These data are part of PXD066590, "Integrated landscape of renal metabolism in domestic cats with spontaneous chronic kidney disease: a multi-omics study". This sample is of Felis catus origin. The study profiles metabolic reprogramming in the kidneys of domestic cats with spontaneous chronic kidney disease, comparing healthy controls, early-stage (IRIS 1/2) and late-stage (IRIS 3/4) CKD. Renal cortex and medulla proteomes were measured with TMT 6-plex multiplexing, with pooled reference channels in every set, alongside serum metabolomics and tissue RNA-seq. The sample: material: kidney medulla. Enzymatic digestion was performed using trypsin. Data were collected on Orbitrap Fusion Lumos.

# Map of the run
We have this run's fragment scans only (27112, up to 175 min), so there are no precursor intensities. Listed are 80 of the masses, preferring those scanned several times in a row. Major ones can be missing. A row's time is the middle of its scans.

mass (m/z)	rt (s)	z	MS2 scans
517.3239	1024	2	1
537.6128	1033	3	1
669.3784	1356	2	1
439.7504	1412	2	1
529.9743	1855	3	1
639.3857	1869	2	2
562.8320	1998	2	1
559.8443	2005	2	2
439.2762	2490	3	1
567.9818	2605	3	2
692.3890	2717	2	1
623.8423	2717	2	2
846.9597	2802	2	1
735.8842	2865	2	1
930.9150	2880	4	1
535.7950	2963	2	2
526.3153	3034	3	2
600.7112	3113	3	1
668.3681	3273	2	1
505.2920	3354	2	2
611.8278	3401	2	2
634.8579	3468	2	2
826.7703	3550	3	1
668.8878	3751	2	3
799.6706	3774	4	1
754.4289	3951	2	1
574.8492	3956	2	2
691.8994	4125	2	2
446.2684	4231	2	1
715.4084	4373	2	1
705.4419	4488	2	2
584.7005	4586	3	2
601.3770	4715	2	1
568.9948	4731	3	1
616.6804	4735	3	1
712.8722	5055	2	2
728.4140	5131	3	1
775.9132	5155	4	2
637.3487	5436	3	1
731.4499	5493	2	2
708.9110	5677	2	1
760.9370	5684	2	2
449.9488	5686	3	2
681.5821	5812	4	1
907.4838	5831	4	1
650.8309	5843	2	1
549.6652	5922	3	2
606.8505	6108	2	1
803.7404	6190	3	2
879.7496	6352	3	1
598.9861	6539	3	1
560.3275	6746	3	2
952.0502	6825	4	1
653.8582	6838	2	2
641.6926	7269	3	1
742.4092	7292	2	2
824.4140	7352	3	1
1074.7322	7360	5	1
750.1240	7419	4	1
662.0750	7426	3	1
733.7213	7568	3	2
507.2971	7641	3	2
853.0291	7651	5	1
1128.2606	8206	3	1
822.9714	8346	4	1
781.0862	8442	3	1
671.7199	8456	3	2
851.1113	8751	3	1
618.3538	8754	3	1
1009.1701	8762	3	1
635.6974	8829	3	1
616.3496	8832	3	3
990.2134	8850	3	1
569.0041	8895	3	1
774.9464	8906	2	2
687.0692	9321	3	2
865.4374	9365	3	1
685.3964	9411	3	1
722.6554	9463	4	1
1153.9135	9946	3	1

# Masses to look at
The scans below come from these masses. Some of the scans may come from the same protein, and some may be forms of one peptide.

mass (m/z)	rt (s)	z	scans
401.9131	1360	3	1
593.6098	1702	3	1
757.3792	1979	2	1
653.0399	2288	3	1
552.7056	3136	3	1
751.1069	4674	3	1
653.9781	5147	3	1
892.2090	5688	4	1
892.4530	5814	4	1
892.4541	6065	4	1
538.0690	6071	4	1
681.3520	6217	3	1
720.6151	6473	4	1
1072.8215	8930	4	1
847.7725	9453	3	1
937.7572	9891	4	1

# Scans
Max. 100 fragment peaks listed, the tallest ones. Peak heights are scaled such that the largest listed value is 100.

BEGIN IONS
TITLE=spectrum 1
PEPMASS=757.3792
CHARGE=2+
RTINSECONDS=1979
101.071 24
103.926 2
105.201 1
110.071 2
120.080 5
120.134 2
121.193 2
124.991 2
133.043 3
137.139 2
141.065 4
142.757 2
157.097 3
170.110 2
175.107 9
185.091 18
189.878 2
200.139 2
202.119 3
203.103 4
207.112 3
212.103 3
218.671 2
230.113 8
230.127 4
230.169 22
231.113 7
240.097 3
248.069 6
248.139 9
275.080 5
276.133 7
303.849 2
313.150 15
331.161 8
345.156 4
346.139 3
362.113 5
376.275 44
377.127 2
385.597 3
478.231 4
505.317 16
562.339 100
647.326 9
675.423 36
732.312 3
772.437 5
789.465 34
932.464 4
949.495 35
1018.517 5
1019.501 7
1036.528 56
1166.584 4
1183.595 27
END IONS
Fragment ions:
* 562.339 = y3
* 1036.528 = y7
* 376.275 = y1
* 675.423 = y4
* 949.495 = y6
* 789.465 = y5
* 1183.595 = y8
* 101.071 = imm(Q)
* 230.169 = tag ion
* 185.091 = b2-18
* 505.317 = y2
* 313.150 = b3-18
* 647.326 = y9-18^2+
* 175.107 = a2
* 248.139 = internal QF-28
* 331.161 = b3
* 230.113 = internal TQ
* 276.133 = internal QF
* 1019.501 = y7-17
* 248.069 = internal SC[+57.0215]
* 1018.517 = y7-18
* 362.113 = internal SC[+57.0215]N
* 120.080 = imm(F)
* 772.437 = y5-17
* 275.080 = internal C[+57.0215]N
* 932.464 = y6-17
* 478.231 = b4
* 203.103 = b2
* 202.119 = internal TQ-28
* 212.103 = internal TQ-18
* 133.043 = imm(C(cam))
Call: TTQFSC[+57.0215]NLGEK[+229.1629] - 0.99

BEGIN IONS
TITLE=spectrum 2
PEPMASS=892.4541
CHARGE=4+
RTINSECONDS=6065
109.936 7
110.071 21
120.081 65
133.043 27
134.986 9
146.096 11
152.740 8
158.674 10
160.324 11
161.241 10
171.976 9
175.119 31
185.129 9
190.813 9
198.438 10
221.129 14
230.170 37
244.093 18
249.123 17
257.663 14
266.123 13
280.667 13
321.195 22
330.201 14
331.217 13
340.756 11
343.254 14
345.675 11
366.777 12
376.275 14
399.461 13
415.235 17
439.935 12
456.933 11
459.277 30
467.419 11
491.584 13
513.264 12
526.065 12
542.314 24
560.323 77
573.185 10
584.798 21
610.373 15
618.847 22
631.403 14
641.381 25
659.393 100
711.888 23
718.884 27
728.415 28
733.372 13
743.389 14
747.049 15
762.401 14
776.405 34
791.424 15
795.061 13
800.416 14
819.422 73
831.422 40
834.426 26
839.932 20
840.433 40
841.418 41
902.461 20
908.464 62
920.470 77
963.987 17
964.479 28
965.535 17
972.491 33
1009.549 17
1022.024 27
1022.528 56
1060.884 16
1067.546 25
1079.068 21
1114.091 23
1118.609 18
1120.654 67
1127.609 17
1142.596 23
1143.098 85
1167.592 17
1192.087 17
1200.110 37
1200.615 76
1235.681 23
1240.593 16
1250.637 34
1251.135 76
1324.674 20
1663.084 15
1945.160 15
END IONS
Fragment ions:
* 659.393 = b4
* 560.323 = b3
* 920.470 = b6
* 1200.615 = y19^2+ M+1
* 1251.135 = y20^2+ M+1
* 819.422 = b5
* 1120.654 = y8
* 120.081 = imm(F)
* 908.464 = y13^2+
* 1022.528 = y15^2+ M+1
* 840.433 = y12^2+ M+1
* 831.422 = y12-17^2+
* 230.170 = tag ion
* 1200.110 = y19^2+
* 1250.637 = y20^2+
* 972.491 = y14^2+
* 175.119 = y1
* 459.277 = b2
* 133.043 = imm(C(cam))
* 1022.024 = y15^2+
* 1067.546 = b7
* 641.381 = b4-18
* 542.314 = b3-18
* 1142.596 = y18^2+
* 1235.681 = y9
* 1114.091 = y17^2+
* 110.071 = imm(H)
* 902.461 = b6-18
* 839.932 = y12^2+
* 244.093 = internal N[+0.9840]GA
* 963.987 = y14-17^2+
* 249.123 = internal TF
* 791.424 = a5
* 800.416 = y19^3+
* 221.129 = internal TF-28
* 331.217 = b1
* 266.123 = internal QH
* 185.129 = internal AL
Call: [+229.1629]-TQTVC[+57.0215]TFTN[+0.9840]GALVQHQEWDGK[+229.1629]ESTITR - 0.99

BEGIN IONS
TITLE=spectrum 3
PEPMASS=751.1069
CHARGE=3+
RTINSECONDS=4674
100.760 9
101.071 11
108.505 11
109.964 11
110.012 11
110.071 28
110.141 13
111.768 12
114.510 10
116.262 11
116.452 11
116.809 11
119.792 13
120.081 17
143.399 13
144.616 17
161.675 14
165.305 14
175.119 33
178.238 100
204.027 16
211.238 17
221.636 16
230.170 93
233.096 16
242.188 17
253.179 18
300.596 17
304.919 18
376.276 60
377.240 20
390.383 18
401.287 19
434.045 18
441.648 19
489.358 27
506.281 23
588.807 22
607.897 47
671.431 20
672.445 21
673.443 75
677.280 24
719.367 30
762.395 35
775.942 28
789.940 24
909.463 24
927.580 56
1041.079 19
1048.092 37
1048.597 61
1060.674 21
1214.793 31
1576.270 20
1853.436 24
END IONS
Fragment ions:
* 230.170 = tag ion
* 673.443 = y4
* 376.276 = y1
* 607.897 = y7^2+
* 762.395 = b5
* 1214.793 = y7
* 909.463 = b6
* 789.940 = b10^2+
* 506.281 = b2
* 377.240 = b1
* 120.081 = imm(F)
* 101.071 = imm(Q)
Call: [+229.1629]-FEAGQFQPSK[+229.1629]PTVK[+229.1629] - 0.99

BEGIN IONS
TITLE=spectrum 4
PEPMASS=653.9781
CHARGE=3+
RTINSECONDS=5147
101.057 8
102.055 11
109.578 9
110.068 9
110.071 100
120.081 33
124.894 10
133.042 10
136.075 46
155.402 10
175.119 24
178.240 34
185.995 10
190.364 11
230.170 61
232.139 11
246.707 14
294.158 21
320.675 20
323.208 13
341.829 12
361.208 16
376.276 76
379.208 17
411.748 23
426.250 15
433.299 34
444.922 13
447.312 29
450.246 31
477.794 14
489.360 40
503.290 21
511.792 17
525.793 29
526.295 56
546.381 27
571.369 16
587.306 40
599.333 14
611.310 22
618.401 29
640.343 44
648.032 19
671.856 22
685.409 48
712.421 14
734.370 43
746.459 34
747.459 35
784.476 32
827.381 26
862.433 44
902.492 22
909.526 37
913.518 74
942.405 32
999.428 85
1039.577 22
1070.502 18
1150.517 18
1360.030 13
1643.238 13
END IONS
Fragment ions:
* 110.071 = imm(H)
* 999.428 = b7
* 230.170 = tag ion
* 136.075 = imm(Y)
* 862.433 = y7
* 734.370 = y6
* 587.306 = y5
* 120.081 = imm(F)
* 942.405 = b6
* 450.246 = y4
* 827.381 = b5
* 175.119 = y1
* 611.310 = b3
* 294.158 = y5^2+
* 379.208 = y3
* 361.208 = b1
* 232.139 = y2
Call: [+229.1629]-MYSTDDGVQFHAFGR - 0.99

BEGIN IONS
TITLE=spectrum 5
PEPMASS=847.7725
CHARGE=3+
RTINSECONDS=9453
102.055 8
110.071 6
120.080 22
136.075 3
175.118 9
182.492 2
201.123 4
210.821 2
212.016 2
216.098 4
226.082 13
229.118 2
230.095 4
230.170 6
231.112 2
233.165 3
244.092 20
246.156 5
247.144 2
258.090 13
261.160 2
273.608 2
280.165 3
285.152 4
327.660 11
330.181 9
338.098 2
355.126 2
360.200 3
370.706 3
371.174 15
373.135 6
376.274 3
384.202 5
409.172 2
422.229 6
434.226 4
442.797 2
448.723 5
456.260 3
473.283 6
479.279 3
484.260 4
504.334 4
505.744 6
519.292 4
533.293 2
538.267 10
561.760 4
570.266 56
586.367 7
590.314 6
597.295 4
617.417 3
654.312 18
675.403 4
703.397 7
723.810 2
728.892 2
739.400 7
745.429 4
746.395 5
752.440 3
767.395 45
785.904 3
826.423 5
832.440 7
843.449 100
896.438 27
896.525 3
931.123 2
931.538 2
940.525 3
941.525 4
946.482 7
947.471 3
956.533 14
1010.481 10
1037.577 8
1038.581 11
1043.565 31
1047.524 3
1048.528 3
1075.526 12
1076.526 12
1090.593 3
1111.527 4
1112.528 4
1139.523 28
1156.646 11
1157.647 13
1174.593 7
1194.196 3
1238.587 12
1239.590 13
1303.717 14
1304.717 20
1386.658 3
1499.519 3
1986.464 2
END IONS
Fragment ions:
* 843.449 = y7
* 767.395 = b5
* 1043.565 = y9
* 1139.523 = b8
* 896.438 = b6
* 120.080 = imm(F)
* 244.092 = internal EN
* 1304.717 = y11 M+1
* 654.312 = b4
* 371.174 = internal LPC[+57.0215]
* 1303.717 = y11
* 956.533 = y8
* 226.082 = internal EN-18
* 1239.590 = b9 M+1
* 258.090 = internal PC[+57.0215]
* 1157.647 = y10 M+1
* 1238.587 = b9
* 1076.526 = b8-64 M+1
* 1075.526 = b8-64
* 1156.646 = y10
* 1010.481 = b7
* 175.118 = y1
* 102.055 = imm(E)
* 1174.593 = b9-64
* 946.482 = b7-64
* 832.440 = b6-64
* 739.400 = a5
* 703.397 = b5-64
* 586.367 = y5
* 422.229 = y7^2+
* 473.283 = y4
* 590.314 = b4-64
* 230.170 = tag ion
* 373.135 = internal ENE
* 746.395 = y6
* 246.156 = y2
* 826.423 = y7-17
* 484.260 = internal LPC[+57.0215]I
* 597.295 = b3
* 434.226 = b2
* 1112.528 = a8 M+1
* 201.123 = internal LS
* 1111.527 = a8
* 216.098 = internal EN-28
* 230.095 = internal PC[+57.0215]-28
* 136.075 = imm(Y)
* 456.260 = y4-17
* 360.200 = y3
* 233.165 = internal FL-28
* 355.126 = internal ENE-18
* 261.160 = internal FL
* 229.118 = internal EV
* 533.293 = b3-64
* 247.144 = internal VF
Call: [+229.1629]-GM[+15.9949]YGIENEVFLSLPC[+57.0215]ILNAR - 0.99

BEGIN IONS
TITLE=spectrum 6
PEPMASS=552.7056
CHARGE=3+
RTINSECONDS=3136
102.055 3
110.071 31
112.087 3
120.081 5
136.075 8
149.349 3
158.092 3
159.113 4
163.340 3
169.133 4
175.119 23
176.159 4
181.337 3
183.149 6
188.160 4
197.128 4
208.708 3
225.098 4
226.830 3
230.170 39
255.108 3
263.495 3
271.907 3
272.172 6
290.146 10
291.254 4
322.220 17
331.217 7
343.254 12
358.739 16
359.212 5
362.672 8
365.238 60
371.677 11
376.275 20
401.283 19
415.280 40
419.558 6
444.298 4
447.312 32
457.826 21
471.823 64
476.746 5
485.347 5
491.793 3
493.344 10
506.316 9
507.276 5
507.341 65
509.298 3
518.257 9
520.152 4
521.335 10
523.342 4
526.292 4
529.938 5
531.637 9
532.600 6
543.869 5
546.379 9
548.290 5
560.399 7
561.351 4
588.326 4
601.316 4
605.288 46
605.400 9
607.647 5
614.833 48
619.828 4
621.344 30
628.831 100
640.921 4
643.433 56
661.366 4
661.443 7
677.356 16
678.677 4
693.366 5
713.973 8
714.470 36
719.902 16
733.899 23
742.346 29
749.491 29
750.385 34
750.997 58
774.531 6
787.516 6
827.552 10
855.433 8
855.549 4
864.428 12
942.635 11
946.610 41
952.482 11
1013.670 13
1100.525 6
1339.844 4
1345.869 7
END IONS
Fragment ions:
* 507.341 = b5^2+
* 471.823 = b4^2+
* 643.433 = y4
* 415.280 = b3^2+
* 230.170 = tag ion
* 714.470 = y5
* 447.312 = y2
* 376.275 = y1
* 322.220 = y4^2+
* 358.739 = b2^2+
* 1013.670 = b5
* 942.635 = b4
* 827.552 = y6
* 605.400 = b7^2+
* 546.379 = y3
* 331.217 = a1
* 359.212 = b1
* 640.921 = b8^2+
* 102.055 = imm(E)
Call: [+229.1629]-EK[+229.1629]LIAPVAK[+229.1629] - 0.99

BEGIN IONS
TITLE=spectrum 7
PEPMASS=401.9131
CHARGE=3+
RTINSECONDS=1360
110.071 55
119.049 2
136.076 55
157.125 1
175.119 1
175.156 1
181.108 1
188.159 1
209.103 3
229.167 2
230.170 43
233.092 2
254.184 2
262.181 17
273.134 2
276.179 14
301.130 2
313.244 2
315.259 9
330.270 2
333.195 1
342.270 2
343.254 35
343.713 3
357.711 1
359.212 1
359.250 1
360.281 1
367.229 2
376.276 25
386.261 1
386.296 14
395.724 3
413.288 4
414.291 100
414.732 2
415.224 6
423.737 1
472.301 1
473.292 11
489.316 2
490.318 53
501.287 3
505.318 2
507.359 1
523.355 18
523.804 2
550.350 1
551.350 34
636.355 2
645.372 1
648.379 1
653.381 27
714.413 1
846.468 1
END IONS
Fragment ions:
* 414.291 = b2
* 490.318 = y2
* 230.170 = tag ion
* 376.276 = y1
* 386.296 = a2
* 473.292 = y2-17
* 395.724 = y5^2+
* 301.130 = internal GWG
* 714.413 = b5
* 359.250 = y1-17
Call: [+229.1629]-AIGWGNK[+229.1629] - 0.75 / [+229.1629]-IAGWGNK[+229.1629] - 0.05 / something unlisted - 0.20

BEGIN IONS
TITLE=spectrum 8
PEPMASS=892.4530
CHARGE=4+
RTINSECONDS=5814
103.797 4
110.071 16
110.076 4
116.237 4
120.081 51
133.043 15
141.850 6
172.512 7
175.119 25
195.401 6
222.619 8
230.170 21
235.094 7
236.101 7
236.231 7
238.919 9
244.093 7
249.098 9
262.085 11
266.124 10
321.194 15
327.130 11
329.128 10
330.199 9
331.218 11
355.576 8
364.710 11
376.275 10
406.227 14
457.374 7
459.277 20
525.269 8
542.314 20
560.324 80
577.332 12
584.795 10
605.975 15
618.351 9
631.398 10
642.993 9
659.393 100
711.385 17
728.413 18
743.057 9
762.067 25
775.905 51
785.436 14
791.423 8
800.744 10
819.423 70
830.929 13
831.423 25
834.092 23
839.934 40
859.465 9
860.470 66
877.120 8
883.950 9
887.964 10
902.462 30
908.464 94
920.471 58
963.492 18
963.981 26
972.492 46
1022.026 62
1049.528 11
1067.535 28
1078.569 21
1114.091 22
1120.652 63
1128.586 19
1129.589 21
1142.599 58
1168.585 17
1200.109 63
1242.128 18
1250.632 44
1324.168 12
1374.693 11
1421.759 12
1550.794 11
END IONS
Same precursor as scan 2, but 4 min earlier. Recurring here: that scan's y12^2+, y13^2+, y14^2+, y15^2+, y17^2+, y18^2+, y19^2+ and y20^2+.
Fragment ions:
* 659.393 = b4
* 908.464 = y13^2+
* 560.324 = b3
* 819.423 = b5
* 1120.652 = y8
* 1200.109 = y19^2+
* 1022.026 = y15^2+
* 920.471 = b6
* 1142.599 = y18^2+
* 775.905 = y11^2+
* 120.081 = imm(F)
* 972.492 = y14^2+
* 1250.632 = y20^2+
* 839.934 = y12^2+
* 902.462 = b6-18
* 1067.535 = b7
* 963.981 = y14-17^2+
* 831.423 = y12-17^2+
* 762.067 = y18^3+
* 175.119 = y1
* 834.092 = y20^3+
* 1114.091 = y17^2+
* 1078.569 = y16^2+
* 230.170 = tag ion
* 542.314 = b3-18
* 459.277 = b2
* 963.492 = y14-18^2+
* 1242.128 = y20-17^2+
* 711.385 = y10^2+
* 1168.585 = b8
* 110.071 = imm(H)
* 605.975 = y13^3+
* 133.043 = imm(C(cam))
* 830.929 = y12-18^2+
* 1421.759 = y10
* 577.332 = y5
* 1324.168 = y21^2+
* 1550.794 = y11
* 262.085 = internal C[+57.0215]T
* 1374.693 = y22^2+
* 1049.528 = b7-18
* 331.218 = b1
* 631.398 = a4
* 266.124 = internal QH
* 743.057 = y17^3+
* 791.423 = a5
* 244.093 = internal N[+0.9840]GA
Call: [+229.1629]-TQTVC[+57.0215]TFTN[+0.9840]GALVQHQEWDGK[+229.1629]ESTITR - 0.98

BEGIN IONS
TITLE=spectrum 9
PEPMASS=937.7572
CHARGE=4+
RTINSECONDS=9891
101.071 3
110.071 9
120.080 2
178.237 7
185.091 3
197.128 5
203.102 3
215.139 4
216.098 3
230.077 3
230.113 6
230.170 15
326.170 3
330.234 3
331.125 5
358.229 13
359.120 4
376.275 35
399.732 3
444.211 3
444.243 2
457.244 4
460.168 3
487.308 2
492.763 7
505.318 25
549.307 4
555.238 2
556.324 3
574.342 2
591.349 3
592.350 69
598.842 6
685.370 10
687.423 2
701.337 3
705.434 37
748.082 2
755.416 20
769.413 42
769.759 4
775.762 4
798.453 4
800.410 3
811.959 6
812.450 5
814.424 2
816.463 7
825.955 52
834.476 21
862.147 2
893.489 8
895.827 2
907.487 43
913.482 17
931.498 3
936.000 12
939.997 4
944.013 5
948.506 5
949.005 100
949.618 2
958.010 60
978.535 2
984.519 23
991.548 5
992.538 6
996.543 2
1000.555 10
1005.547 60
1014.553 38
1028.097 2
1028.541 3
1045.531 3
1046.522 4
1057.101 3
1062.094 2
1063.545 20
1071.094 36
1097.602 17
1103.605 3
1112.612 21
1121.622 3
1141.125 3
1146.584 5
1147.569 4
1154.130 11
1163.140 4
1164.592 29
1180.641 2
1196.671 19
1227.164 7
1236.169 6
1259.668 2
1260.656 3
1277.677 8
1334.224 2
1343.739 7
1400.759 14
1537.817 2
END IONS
Fragment ions:
* 949.005 = b15-18^2+
* 592.350 = y3
* 1005.547 = b16-18^2+
* 958.010 = b15^2+
* 825.955 = b13^2+
* 907.487 = b14^2+
* 769.413 = b12^2+
* 1014.553 = b16^2+
* 705.434 = y4
* 1071.094 = b17^2+
* 376.275 = y1
* 1164.592 = y8
* 505.318 = y2
* 984.519 = b7
* 834.476 = y5
* 1112.612 = b18-18^2+
* 1063.545 = y7
* 1196.671 = b9
* 1097.602 = b8
* 913.482 = b6
* 230.170 = tag ion
* 1400.759 = b11
* 358.229 = b1
* 685.370 = b4
* 110.071 = imm(H)
* 1277.677 = y9
* 1343.739 = b10
* 1227.164 = b20-18^2+
* 816.463 = y5-18
* 1236.169 = b20^2+
* 230.113 = internal TQ
* 197.128 = internal TI-18
* 331.125 = internal TND
* 1146.584 = y8-18
* 1046.522 = y7-17
* 798.453 = b5
* 1147.569 = y8-17
* 1163.140 = b19-18^2+
* 359.120 = internal NDE
* 215.139 = internal TI
* 1121.622 = b18^2+
* 460.168 = internal TNDE
* 101.071 = imm(Q)
* 1260.656 = y9-17
* 185.091 = internal TT-18
* 216.098 = internal TN
* 931.498 = y6-18
* 556.324 = b3
* 330.234 = a1
* 1045.531 = y7-18
* 203.102 = internal TT
* 444.211 = internal LTND
* 230.077 = internal ND
* 487.308 = y2-18
* 1334.224 = b22-18^2+
* 687.423 = y4-18
* 1537.817 = b12
* 1259.668 = y9-18
* 120.080 = imm(F)
* 1062.094 = b17-18^2+
* 574.342 = y3-18
* 444.243 = internal LTTQ
Call: [+229.1629]-QPTELDALVFGHLYTILTTQLTNDELSEK[+229.1629] - 0.99

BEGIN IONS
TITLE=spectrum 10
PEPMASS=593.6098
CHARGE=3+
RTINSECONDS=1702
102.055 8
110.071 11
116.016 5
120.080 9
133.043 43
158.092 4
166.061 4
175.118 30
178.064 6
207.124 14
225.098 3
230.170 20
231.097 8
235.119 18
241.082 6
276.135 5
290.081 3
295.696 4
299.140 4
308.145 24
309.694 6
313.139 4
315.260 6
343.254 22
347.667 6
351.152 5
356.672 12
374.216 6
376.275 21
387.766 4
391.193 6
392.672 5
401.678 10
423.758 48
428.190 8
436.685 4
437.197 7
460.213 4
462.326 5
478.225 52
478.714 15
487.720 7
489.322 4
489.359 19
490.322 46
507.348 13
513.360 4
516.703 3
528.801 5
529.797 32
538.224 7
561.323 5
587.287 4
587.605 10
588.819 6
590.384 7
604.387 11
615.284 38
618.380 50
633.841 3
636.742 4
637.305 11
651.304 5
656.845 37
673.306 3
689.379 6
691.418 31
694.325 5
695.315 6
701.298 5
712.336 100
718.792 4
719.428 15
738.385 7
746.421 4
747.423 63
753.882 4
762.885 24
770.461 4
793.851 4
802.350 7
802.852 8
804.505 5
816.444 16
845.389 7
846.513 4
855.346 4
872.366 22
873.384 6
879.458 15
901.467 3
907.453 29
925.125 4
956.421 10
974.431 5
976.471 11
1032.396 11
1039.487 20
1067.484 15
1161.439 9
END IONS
Fragment ions:
* 712.336 = y6
* 747.423 = b4
* 478.225 = y4
* 618.380 = b3
* 490.322 = b2
* 133.043 = imm(C(cam))
* 615.284 = y5
* 175.118 = y1
* 907.453 = b5
* 308.145 = y5^2+
* 343.254 = b1
* 872.366 = y7
* 1039.487 = a6
* 230.170 = tag ion
* 235.119 = internal PH
* 1067.484 = b6
* 879.458 = a5
* 719.428 = a4
* 207.124 = internal PH-28
* 356.672 = y6^2+
* 110.071 = imm(H)
* 1032.396 = y8
* 587.605 = precursor-18^3+
* 1161.439 = y9
* 120.080 = imm(F)
* 802.852 = b11^2+
* 102.055 = imm(E)
* 590.384 = a3
* 538.224 = internal PHSTD
* 315.260 = a1
* 391.193 = y3
* 695.315 = y6-17
* 347.667 = y6-18^2+
* 462.326 = a2
* 651.304 = b8^2+
* 694.325 = y6-18
* 276.135 = internal FQ
* 299.140 = y5-18^2+
* 718.792 = y11^2+
* 436.685 = y7^2+
* 855.346 = y7-17
* 793.851 = b11-18^2+
* 158.092 = y1-17
* 636.742 = y10-17^2+
* 460.213 = y4-18
* 290.081 = internal EC[+57.0215]
* 225.098 = internal HS
* 516.703 = y8^2+
Call: [+229.1629]-LFQEC[+57.0215]C[+57.0215]PHSTDR - 0.99

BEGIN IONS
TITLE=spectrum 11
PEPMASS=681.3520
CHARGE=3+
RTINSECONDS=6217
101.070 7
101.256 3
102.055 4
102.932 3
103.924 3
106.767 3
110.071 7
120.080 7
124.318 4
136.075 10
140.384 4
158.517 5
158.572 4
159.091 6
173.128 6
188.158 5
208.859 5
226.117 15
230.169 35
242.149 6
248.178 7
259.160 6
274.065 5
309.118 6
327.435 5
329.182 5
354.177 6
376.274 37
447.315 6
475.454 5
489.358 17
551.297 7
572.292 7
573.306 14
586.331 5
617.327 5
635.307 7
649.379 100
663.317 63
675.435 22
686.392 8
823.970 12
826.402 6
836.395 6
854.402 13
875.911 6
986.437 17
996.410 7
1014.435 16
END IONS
Fragment ions:
* 376.274 = y1
* 230.169 = tag ion
* 675.435 = y3
* 489.358 = y2
* 986.437 = a7
* 1014.435 = b7
* 854.402 = b6
* 551.297 = b3
* 120.080 = imm(F)
* 101.070 = imm(Q)
* 159.091 = imm(W)
* 354.177 = internal PQQ
* 836.395 = b6-18
* 102.055 = imm(E)
Call: [+229.1629]-SSFESSC[+57.0215]PQQWIK[+229.1629] - 0.99

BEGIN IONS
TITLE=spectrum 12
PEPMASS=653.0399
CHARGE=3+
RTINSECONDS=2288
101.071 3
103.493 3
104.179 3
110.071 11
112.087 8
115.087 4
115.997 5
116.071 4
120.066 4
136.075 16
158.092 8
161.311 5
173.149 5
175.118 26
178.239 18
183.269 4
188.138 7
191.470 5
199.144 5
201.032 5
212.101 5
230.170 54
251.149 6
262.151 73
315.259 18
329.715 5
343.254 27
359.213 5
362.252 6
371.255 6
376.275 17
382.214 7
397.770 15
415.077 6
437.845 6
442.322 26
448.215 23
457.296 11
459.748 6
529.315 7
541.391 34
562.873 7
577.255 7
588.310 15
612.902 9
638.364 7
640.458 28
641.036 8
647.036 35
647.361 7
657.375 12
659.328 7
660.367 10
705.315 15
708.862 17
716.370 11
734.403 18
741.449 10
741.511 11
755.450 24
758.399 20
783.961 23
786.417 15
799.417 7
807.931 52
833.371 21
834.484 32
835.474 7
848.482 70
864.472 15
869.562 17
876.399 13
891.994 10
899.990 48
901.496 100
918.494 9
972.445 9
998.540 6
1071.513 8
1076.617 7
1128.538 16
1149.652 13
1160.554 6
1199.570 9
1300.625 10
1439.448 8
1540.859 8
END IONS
Fragment ions:
* 262.151 = y2
* 848.482 = b14^2+
* 230.170 = tag ion
* 807.931 = y15^2+
* 647.036 = precursor-18^3+
* 541.391 = b3
* 640.458 = b4
* 343.254 = b1
* 442.322 = b2
* 175.118 = y1
* 755.450 = b12^2+
* 783.961 = b13^2+
* 448.215 = y4
* 833.371 = y7
* 758.399 = y14^2+
* 315.259 = a1
* 708.862 = y13^2+
* 869.562 = b7
* 1128.538 = y10-17
* 705.315 = y6
* 741.511 = b5
* 891.994 = b15^2+
* 1300.625 = y12-17
* 972.445 = y8-17
* 1199.570 = y11-17
* 1071.513 = y9-17
* 112.087 = imm(R-17)
* 158.092 = y1-17
* 647.361 = precursor-17^3+
* 577.255 = y5
* 799.417 = y15-17^2+
* 659.328 = y12^2+
* 562.873 = b9^2+
* 199.144 = internal VV
* 101.071 = imm(Q)
Call: [+229.1629]-IVVVTAGVRQQEGESR - 0.99

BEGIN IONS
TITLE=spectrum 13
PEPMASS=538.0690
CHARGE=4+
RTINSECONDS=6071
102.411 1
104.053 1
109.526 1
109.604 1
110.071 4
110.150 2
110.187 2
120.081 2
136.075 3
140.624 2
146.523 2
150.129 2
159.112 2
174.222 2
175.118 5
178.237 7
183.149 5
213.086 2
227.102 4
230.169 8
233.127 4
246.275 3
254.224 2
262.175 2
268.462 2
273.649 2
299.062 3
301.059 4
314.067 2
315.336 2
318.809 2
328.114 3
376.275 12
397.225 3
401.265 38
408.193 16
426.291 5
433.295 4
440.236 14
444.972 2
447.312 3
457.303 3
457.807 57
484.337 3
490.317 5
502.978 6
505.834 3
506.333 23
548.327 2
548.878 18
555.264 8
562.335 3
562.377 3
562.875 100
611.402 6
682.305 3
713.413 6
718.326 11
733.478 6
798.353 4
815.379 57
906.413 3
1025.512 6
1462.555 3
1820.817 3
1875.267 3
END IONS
Fragment ions:
* 562.875 = b6^2+
* 815.379 = y6
* 457.807 = b4^2+
* 401.265 = b3^2+
* 506.333 = b5^2+
* 408.193 = y6^2+
* 440.236 = y3
* 718.326 = y5
* 230.169 = tag ion
* 555.264 = y4
* 611.402 = b7^2+
* 1025.512 = y8
* 175.118 = y1
* 110.071 = imm(H)
* 798.353 = y6-17
* 136.075 = imm(Y)
Call: [+229.1629]-K[+229.1629]VDIPLPIPYDHQR - 0.99

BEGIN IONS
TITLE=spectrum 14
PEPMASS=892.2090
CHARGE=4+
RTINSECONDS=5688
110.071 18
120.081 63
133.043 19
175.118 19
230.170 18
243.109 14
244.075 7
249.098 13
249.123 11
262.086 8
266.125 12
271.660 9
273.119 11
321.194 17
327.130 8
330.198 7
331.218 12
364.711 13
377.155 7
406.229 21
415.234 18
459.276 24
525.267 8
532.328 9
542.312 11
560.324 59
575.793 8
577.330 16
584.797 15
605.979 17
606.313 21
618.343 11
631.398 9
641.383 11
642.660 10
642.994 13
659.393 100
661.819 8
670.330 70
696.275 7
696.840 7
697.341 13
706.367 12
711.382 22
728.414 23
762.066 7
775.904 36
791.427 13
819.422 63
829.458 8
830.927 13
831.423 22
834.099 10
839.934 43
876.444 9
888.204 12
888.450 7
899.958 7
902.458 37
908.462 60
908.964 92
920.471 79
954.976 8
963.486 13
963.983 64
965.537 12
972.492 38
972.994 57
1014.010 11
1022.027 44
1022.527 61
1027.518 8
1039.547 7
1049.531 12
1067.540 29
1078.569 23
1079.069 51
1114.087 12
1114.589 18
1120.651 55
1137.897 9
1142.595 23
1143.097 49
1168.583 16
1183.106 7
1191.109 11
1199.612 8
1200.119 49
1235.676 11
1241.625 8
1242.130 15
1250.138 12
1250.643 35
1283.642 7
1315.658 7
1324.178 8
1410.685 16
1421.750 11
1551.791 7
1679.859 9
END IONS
Compared with scan 8, this peptide measures about 0.98 Da lighter. The peaks in common include that scan's y13^2+, y13^3+, y14^2+, y15^2+, y16^2+, y17^2+, y18^2+ and y18^3+. Shifted by that mass, divided by the ion's charge: that scan's y19^2+ to 1199.612, y20^2+ to 1250.138.
Fragment ions:
* 659.393 = b4
* 908.964 = y13^2+ M+1
* 920.471 = b6
* 963.983 = y14-17^2+
* 819.422 = b5
* 120.081 = imm(F)
* 1022.527 = y15^2+ M+1
* 908.462 = y13^2+
* 560.324 = b3
* 972.994 = y14^2+ M+1
* 1120.651 = y8
* 1079.069 = y16^2+ M+1
* 1143.097 = y18^2+ M+1
* 1022.027 = y15^2+
* 839.934 = y12^2+
* 972.492 = y14^2+
* 902.458 = b6-18
* 775.904 = y11^2+
* 1067.540 = b7
* 459.276 = b2
* 1142.595 = y18^2+
* 1078.569 = y16^2+
* 711.382 = y10^2+
* 831.423 = y12-17^2+
* 606.313 = y13^3+ M+1
* 175.118 = y1
* 133.043 = imm(C(cam))
* 1114.589 = y17^2+ M+1
* 230.170 = tag ion
* 110.071 = imm(H)
* 605.979 = y13^3+
* 577.330 = y5
* 1410.685 = b11
* 1168.583 = b8
* 1242.130 = y20-17^2+ M+1
* 243.109 = internal NGA
* 963.486 = y14-18^2+
* 791.427 = a5
* 830.927 = y12-18^2+
* 1049.531 = b7-18
* 266.125 = internal QH
* 331.218 = b1
* 1250.138 = y20^2+
* 706.367 = y6
* 1114.087 = y17^2+
* 273.119 = internal TNG
* 1421.750 = y10
* 249.123 = internal TF
* 641.383 = b4-18
* 618.343 = y9^2+
* 1235.676 = y9
* 542.312 = b3-18
* 1191.109 = y19-17^2+
* 631.398 = a4
* 1199.612 = y19^2+
* 262.086 = internal C[+57.0215]T
* 1241.625 = y20-17^2+
* 244.075 = internal C[+57.0215]T-18
* 899.958 = y13-17^2+
* 1039.547 = a7
* 762.066 = y18^3+
Call: [+229.1629]-TQTVC[+57.0215]TFTNGALVQHQEWDGK[+229.1629]ESTITR - 0.99

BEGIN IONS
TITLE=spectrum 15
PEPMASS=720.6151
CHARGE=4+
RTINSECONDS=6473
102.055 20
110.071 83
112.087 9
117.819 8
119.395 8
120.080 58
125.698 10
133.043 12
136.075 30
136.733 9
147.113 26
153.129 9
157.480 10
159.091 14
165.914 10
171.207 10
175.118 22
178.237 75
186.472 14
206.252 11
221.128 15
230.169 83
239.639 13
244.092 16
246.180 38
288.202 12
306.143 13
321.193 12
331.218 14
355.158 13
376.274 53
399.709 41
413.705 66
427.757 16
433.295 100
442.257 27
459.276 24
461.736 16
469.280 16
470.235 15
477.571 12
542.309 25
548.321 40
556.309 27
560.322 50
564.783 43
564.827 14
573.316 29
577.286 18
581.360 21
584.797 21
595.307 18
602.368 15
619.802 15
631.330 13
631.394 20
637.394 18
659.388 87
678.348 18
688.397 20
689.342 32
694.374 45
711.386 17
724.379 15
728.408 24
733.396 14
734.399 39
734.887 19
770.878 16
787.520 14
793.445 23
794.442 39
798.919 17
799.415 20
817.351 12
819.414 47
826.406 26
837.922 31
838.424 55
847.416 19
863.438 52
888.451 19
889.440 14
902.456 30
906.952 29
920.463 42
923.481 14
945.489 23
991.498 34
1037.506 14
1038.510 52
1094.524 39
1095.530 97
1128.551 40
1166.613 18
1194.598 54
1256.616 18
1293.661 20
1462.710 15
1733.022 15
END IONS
Relative to scan 8, the neutral mass is about 687.35 Da lighter. The peaks in common include scan 8's b1, b2, b3, b4, b5 and b6. Moved by the same mass, divided by the ion's charge: scan 8's y8 to 433.295 (y2 here), y10 to 734.399 (y4 here), y11 to 863.438 (y5 here), y13^2+ to 564.783 (y7^2+ here), y15^2+ to 678.348 (y9^2+ here).
Fragment ions:
* 433.295 = y2
* 659.388 = b4
* 230.169 = tag ion
* 110.071 = imm(H)
* 120.080 = imm(F)
* 376.274 = y1
* 863.438 = y5
* 560.322 = b3
* 819.414 = b5
* 564.783 = y7^2+
* 920.463 = b6
* 548.321 = y3
* 1128.551 = y7
* 734.399 = y4
* 991.498 = y6
* 902.456 = b6-18
* 906.952 = y14^2+
* 542.309 = b3-18
* 459.276 = b2
* 799.415 = y12^2+ M+1
* 631.394 = a4
* 102.055 = imm(E)
* 734.887 = y10^2+
* 847.416 = y13-18^2+
* 678.348 = y9^2+
* 1256.616 = y8
* 798.919 = y12^2+
* 244.092 = internal N[+0.9840]GA
* 619.802 = y8-18^2+
* 331.218 = b1
* 159.091 = imm(W)
* 133.043 = imm(C(cam))
Call: [+229.1629]-TQTVC[+57.0215]TFTN[+0.9840]GALVQHQEWDGK[+229.1629] - 0.90

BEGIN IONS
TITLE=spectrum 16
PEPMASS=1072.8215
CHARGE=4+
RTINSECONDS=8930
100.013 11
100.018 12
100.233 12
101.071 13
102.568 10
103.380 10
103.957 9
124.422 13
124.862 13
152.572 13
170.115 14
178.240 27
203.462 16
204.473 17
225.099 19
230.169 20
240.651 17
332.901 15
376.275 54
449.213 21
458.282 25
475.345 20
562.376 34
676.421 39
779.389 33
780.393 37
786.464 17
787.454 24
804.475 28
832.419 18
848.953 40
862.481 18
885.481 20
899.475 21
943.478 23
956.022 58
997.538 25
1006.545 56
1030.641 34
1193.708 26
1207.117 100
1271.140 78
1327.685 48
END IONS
Fragment ions:
* 1207.117 = b20^2+
* 1271.140 = b21^2+
* 956.022 = b15^2+
* 1006.545 = b16^2+
* 376.275 = y1
* 1327.685 = b22^2+
* 848.953 = b13^2+
* 676.421 = y4
* 562.376 = y3
* 1030.641 = y7
* 804.475 = y5
* 1193.708 = y8
* 458.282 = b2
* 997.538 = b16-18^2+
* 787.454 = y5-17
* 899.475 = b14^2+
* 475.345 = y2
* 230.169 = tag ion
* 786.464 = y5-18
* 101.071 = imm(Q)
Call: [+229.1629]-IDEPLEGSEDRIITITGTQDQIQNAQYLLQNSVK[+229.1629] - 0.90

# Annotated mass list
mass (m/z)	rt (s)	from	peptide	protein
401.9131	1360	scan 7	[+229.1629]-AIGWGNK[+229.1629] (uncertain)	MTX2, if the peptide is right
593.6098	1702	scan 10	[+229.1629]-LFQEC[+57.0215]C[+57.0215]PHSTDR	HNRNPK
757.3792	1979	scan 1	TTQFSC[+57.0215]NLGEK[+229.1629]	Fatty acid binding protein 5 (A0ABI7W789)
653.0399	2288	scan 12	[+229.1629]-IVVVTAGVRQQEGESR	LDHB
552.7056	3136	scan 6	[+229.1629]-EK[+229.1629]LIAPVAK[+229.1629]	LDHB
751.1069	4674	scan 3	[+229.1629]-FEAGQFQPSK[+229.1629]PTVK[+229.1629]	Cytochrome c oxidase assembly factor 6 (A0ABI7YNJ9)
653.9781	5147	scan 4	[+229.1629]-MYSTDDGVQFHAFGR	EFTUD2
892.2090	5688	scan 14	[+229.1629]-TQTVC[+57.0215]TFTNGALVQHQEWDGK[+229.1629]ESTITR	Fatty acid binding protein 5 (A0ABI7W789)
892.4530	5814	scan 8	[+229.1629]-TQTVC[+57.0215]TFTN[+0.9840]GALVQHQEWDGK[+229.1629]ESTITR	Fatty acid binding protein 5 (A0ABI7W789)
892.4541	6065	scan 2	[+229.1629]-TQTVC[+57.0215]TFTN[+0.9840]GALVQHQEWDGK[+229.1629]ESTITR	Fatty acid binding protein 5 (A0ABI7W789)
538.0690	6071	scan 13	[+229.1629]-K[+229.1629]VDIPLPIPYDHQR	PDGFRB
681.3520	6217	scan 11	[+229.1629]-SSFESSC[+57.0215]PQQWIK[+229.1629]	Cytochrome c oxidase assembly factor 6 (A0ABI7YNJ9)
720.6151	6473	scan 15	[+229.1629]-TQTVC[+57.0215]TFTN[+0.9840]GALVQHQEWDGK[+229.1629]	Fatty acid binding protein 5 (A0ABI7W789)
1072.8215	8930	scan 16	[+229.1629]-IDEPLEGSEDRIITITGTQDQIQNAQYLLQNSVK[+229.1629]	HNRNPK
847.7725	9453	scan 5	[+229.1629]-GM[+15.9949]YGIENEVFLSLPC[+57.0215]ILNAR	LDHB
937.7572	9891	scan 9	[+229.1629]-QPTELDALVFGHLYTILTTQLTNDELSEK[+229.1629]	MTX2

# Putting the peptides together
- Scans 1, 2, 8, 14 and 15: 3 peptides of Fatty acid binding protein 5 (A0ABI7W789). These scans cover residues 257-267 and 278-304 of its 330 residues.
- Scans 3 and 11: 2 peptides of Cytochrome c oxidase assembly factor 6 (LOC101082948, A0ABI7YNJ9). These scans cover residues 38-50 and 65-78 of its 79 residues.
- Scans 5, 6 and 12: 3 peptides of L-lactate dehydrogenase (LDHB, A0ABI7YQD8). These scans cover residues 23-31, 109-124 and 297-316 of its 351 residues.
- Scans 10 and 16: 2 peptides of Heterogeneous nuclear ribonucleoprotein K (HNRNPK, A0ABI7WK84). These scans cover residues 180-191 and 423-456 of its 464 residues.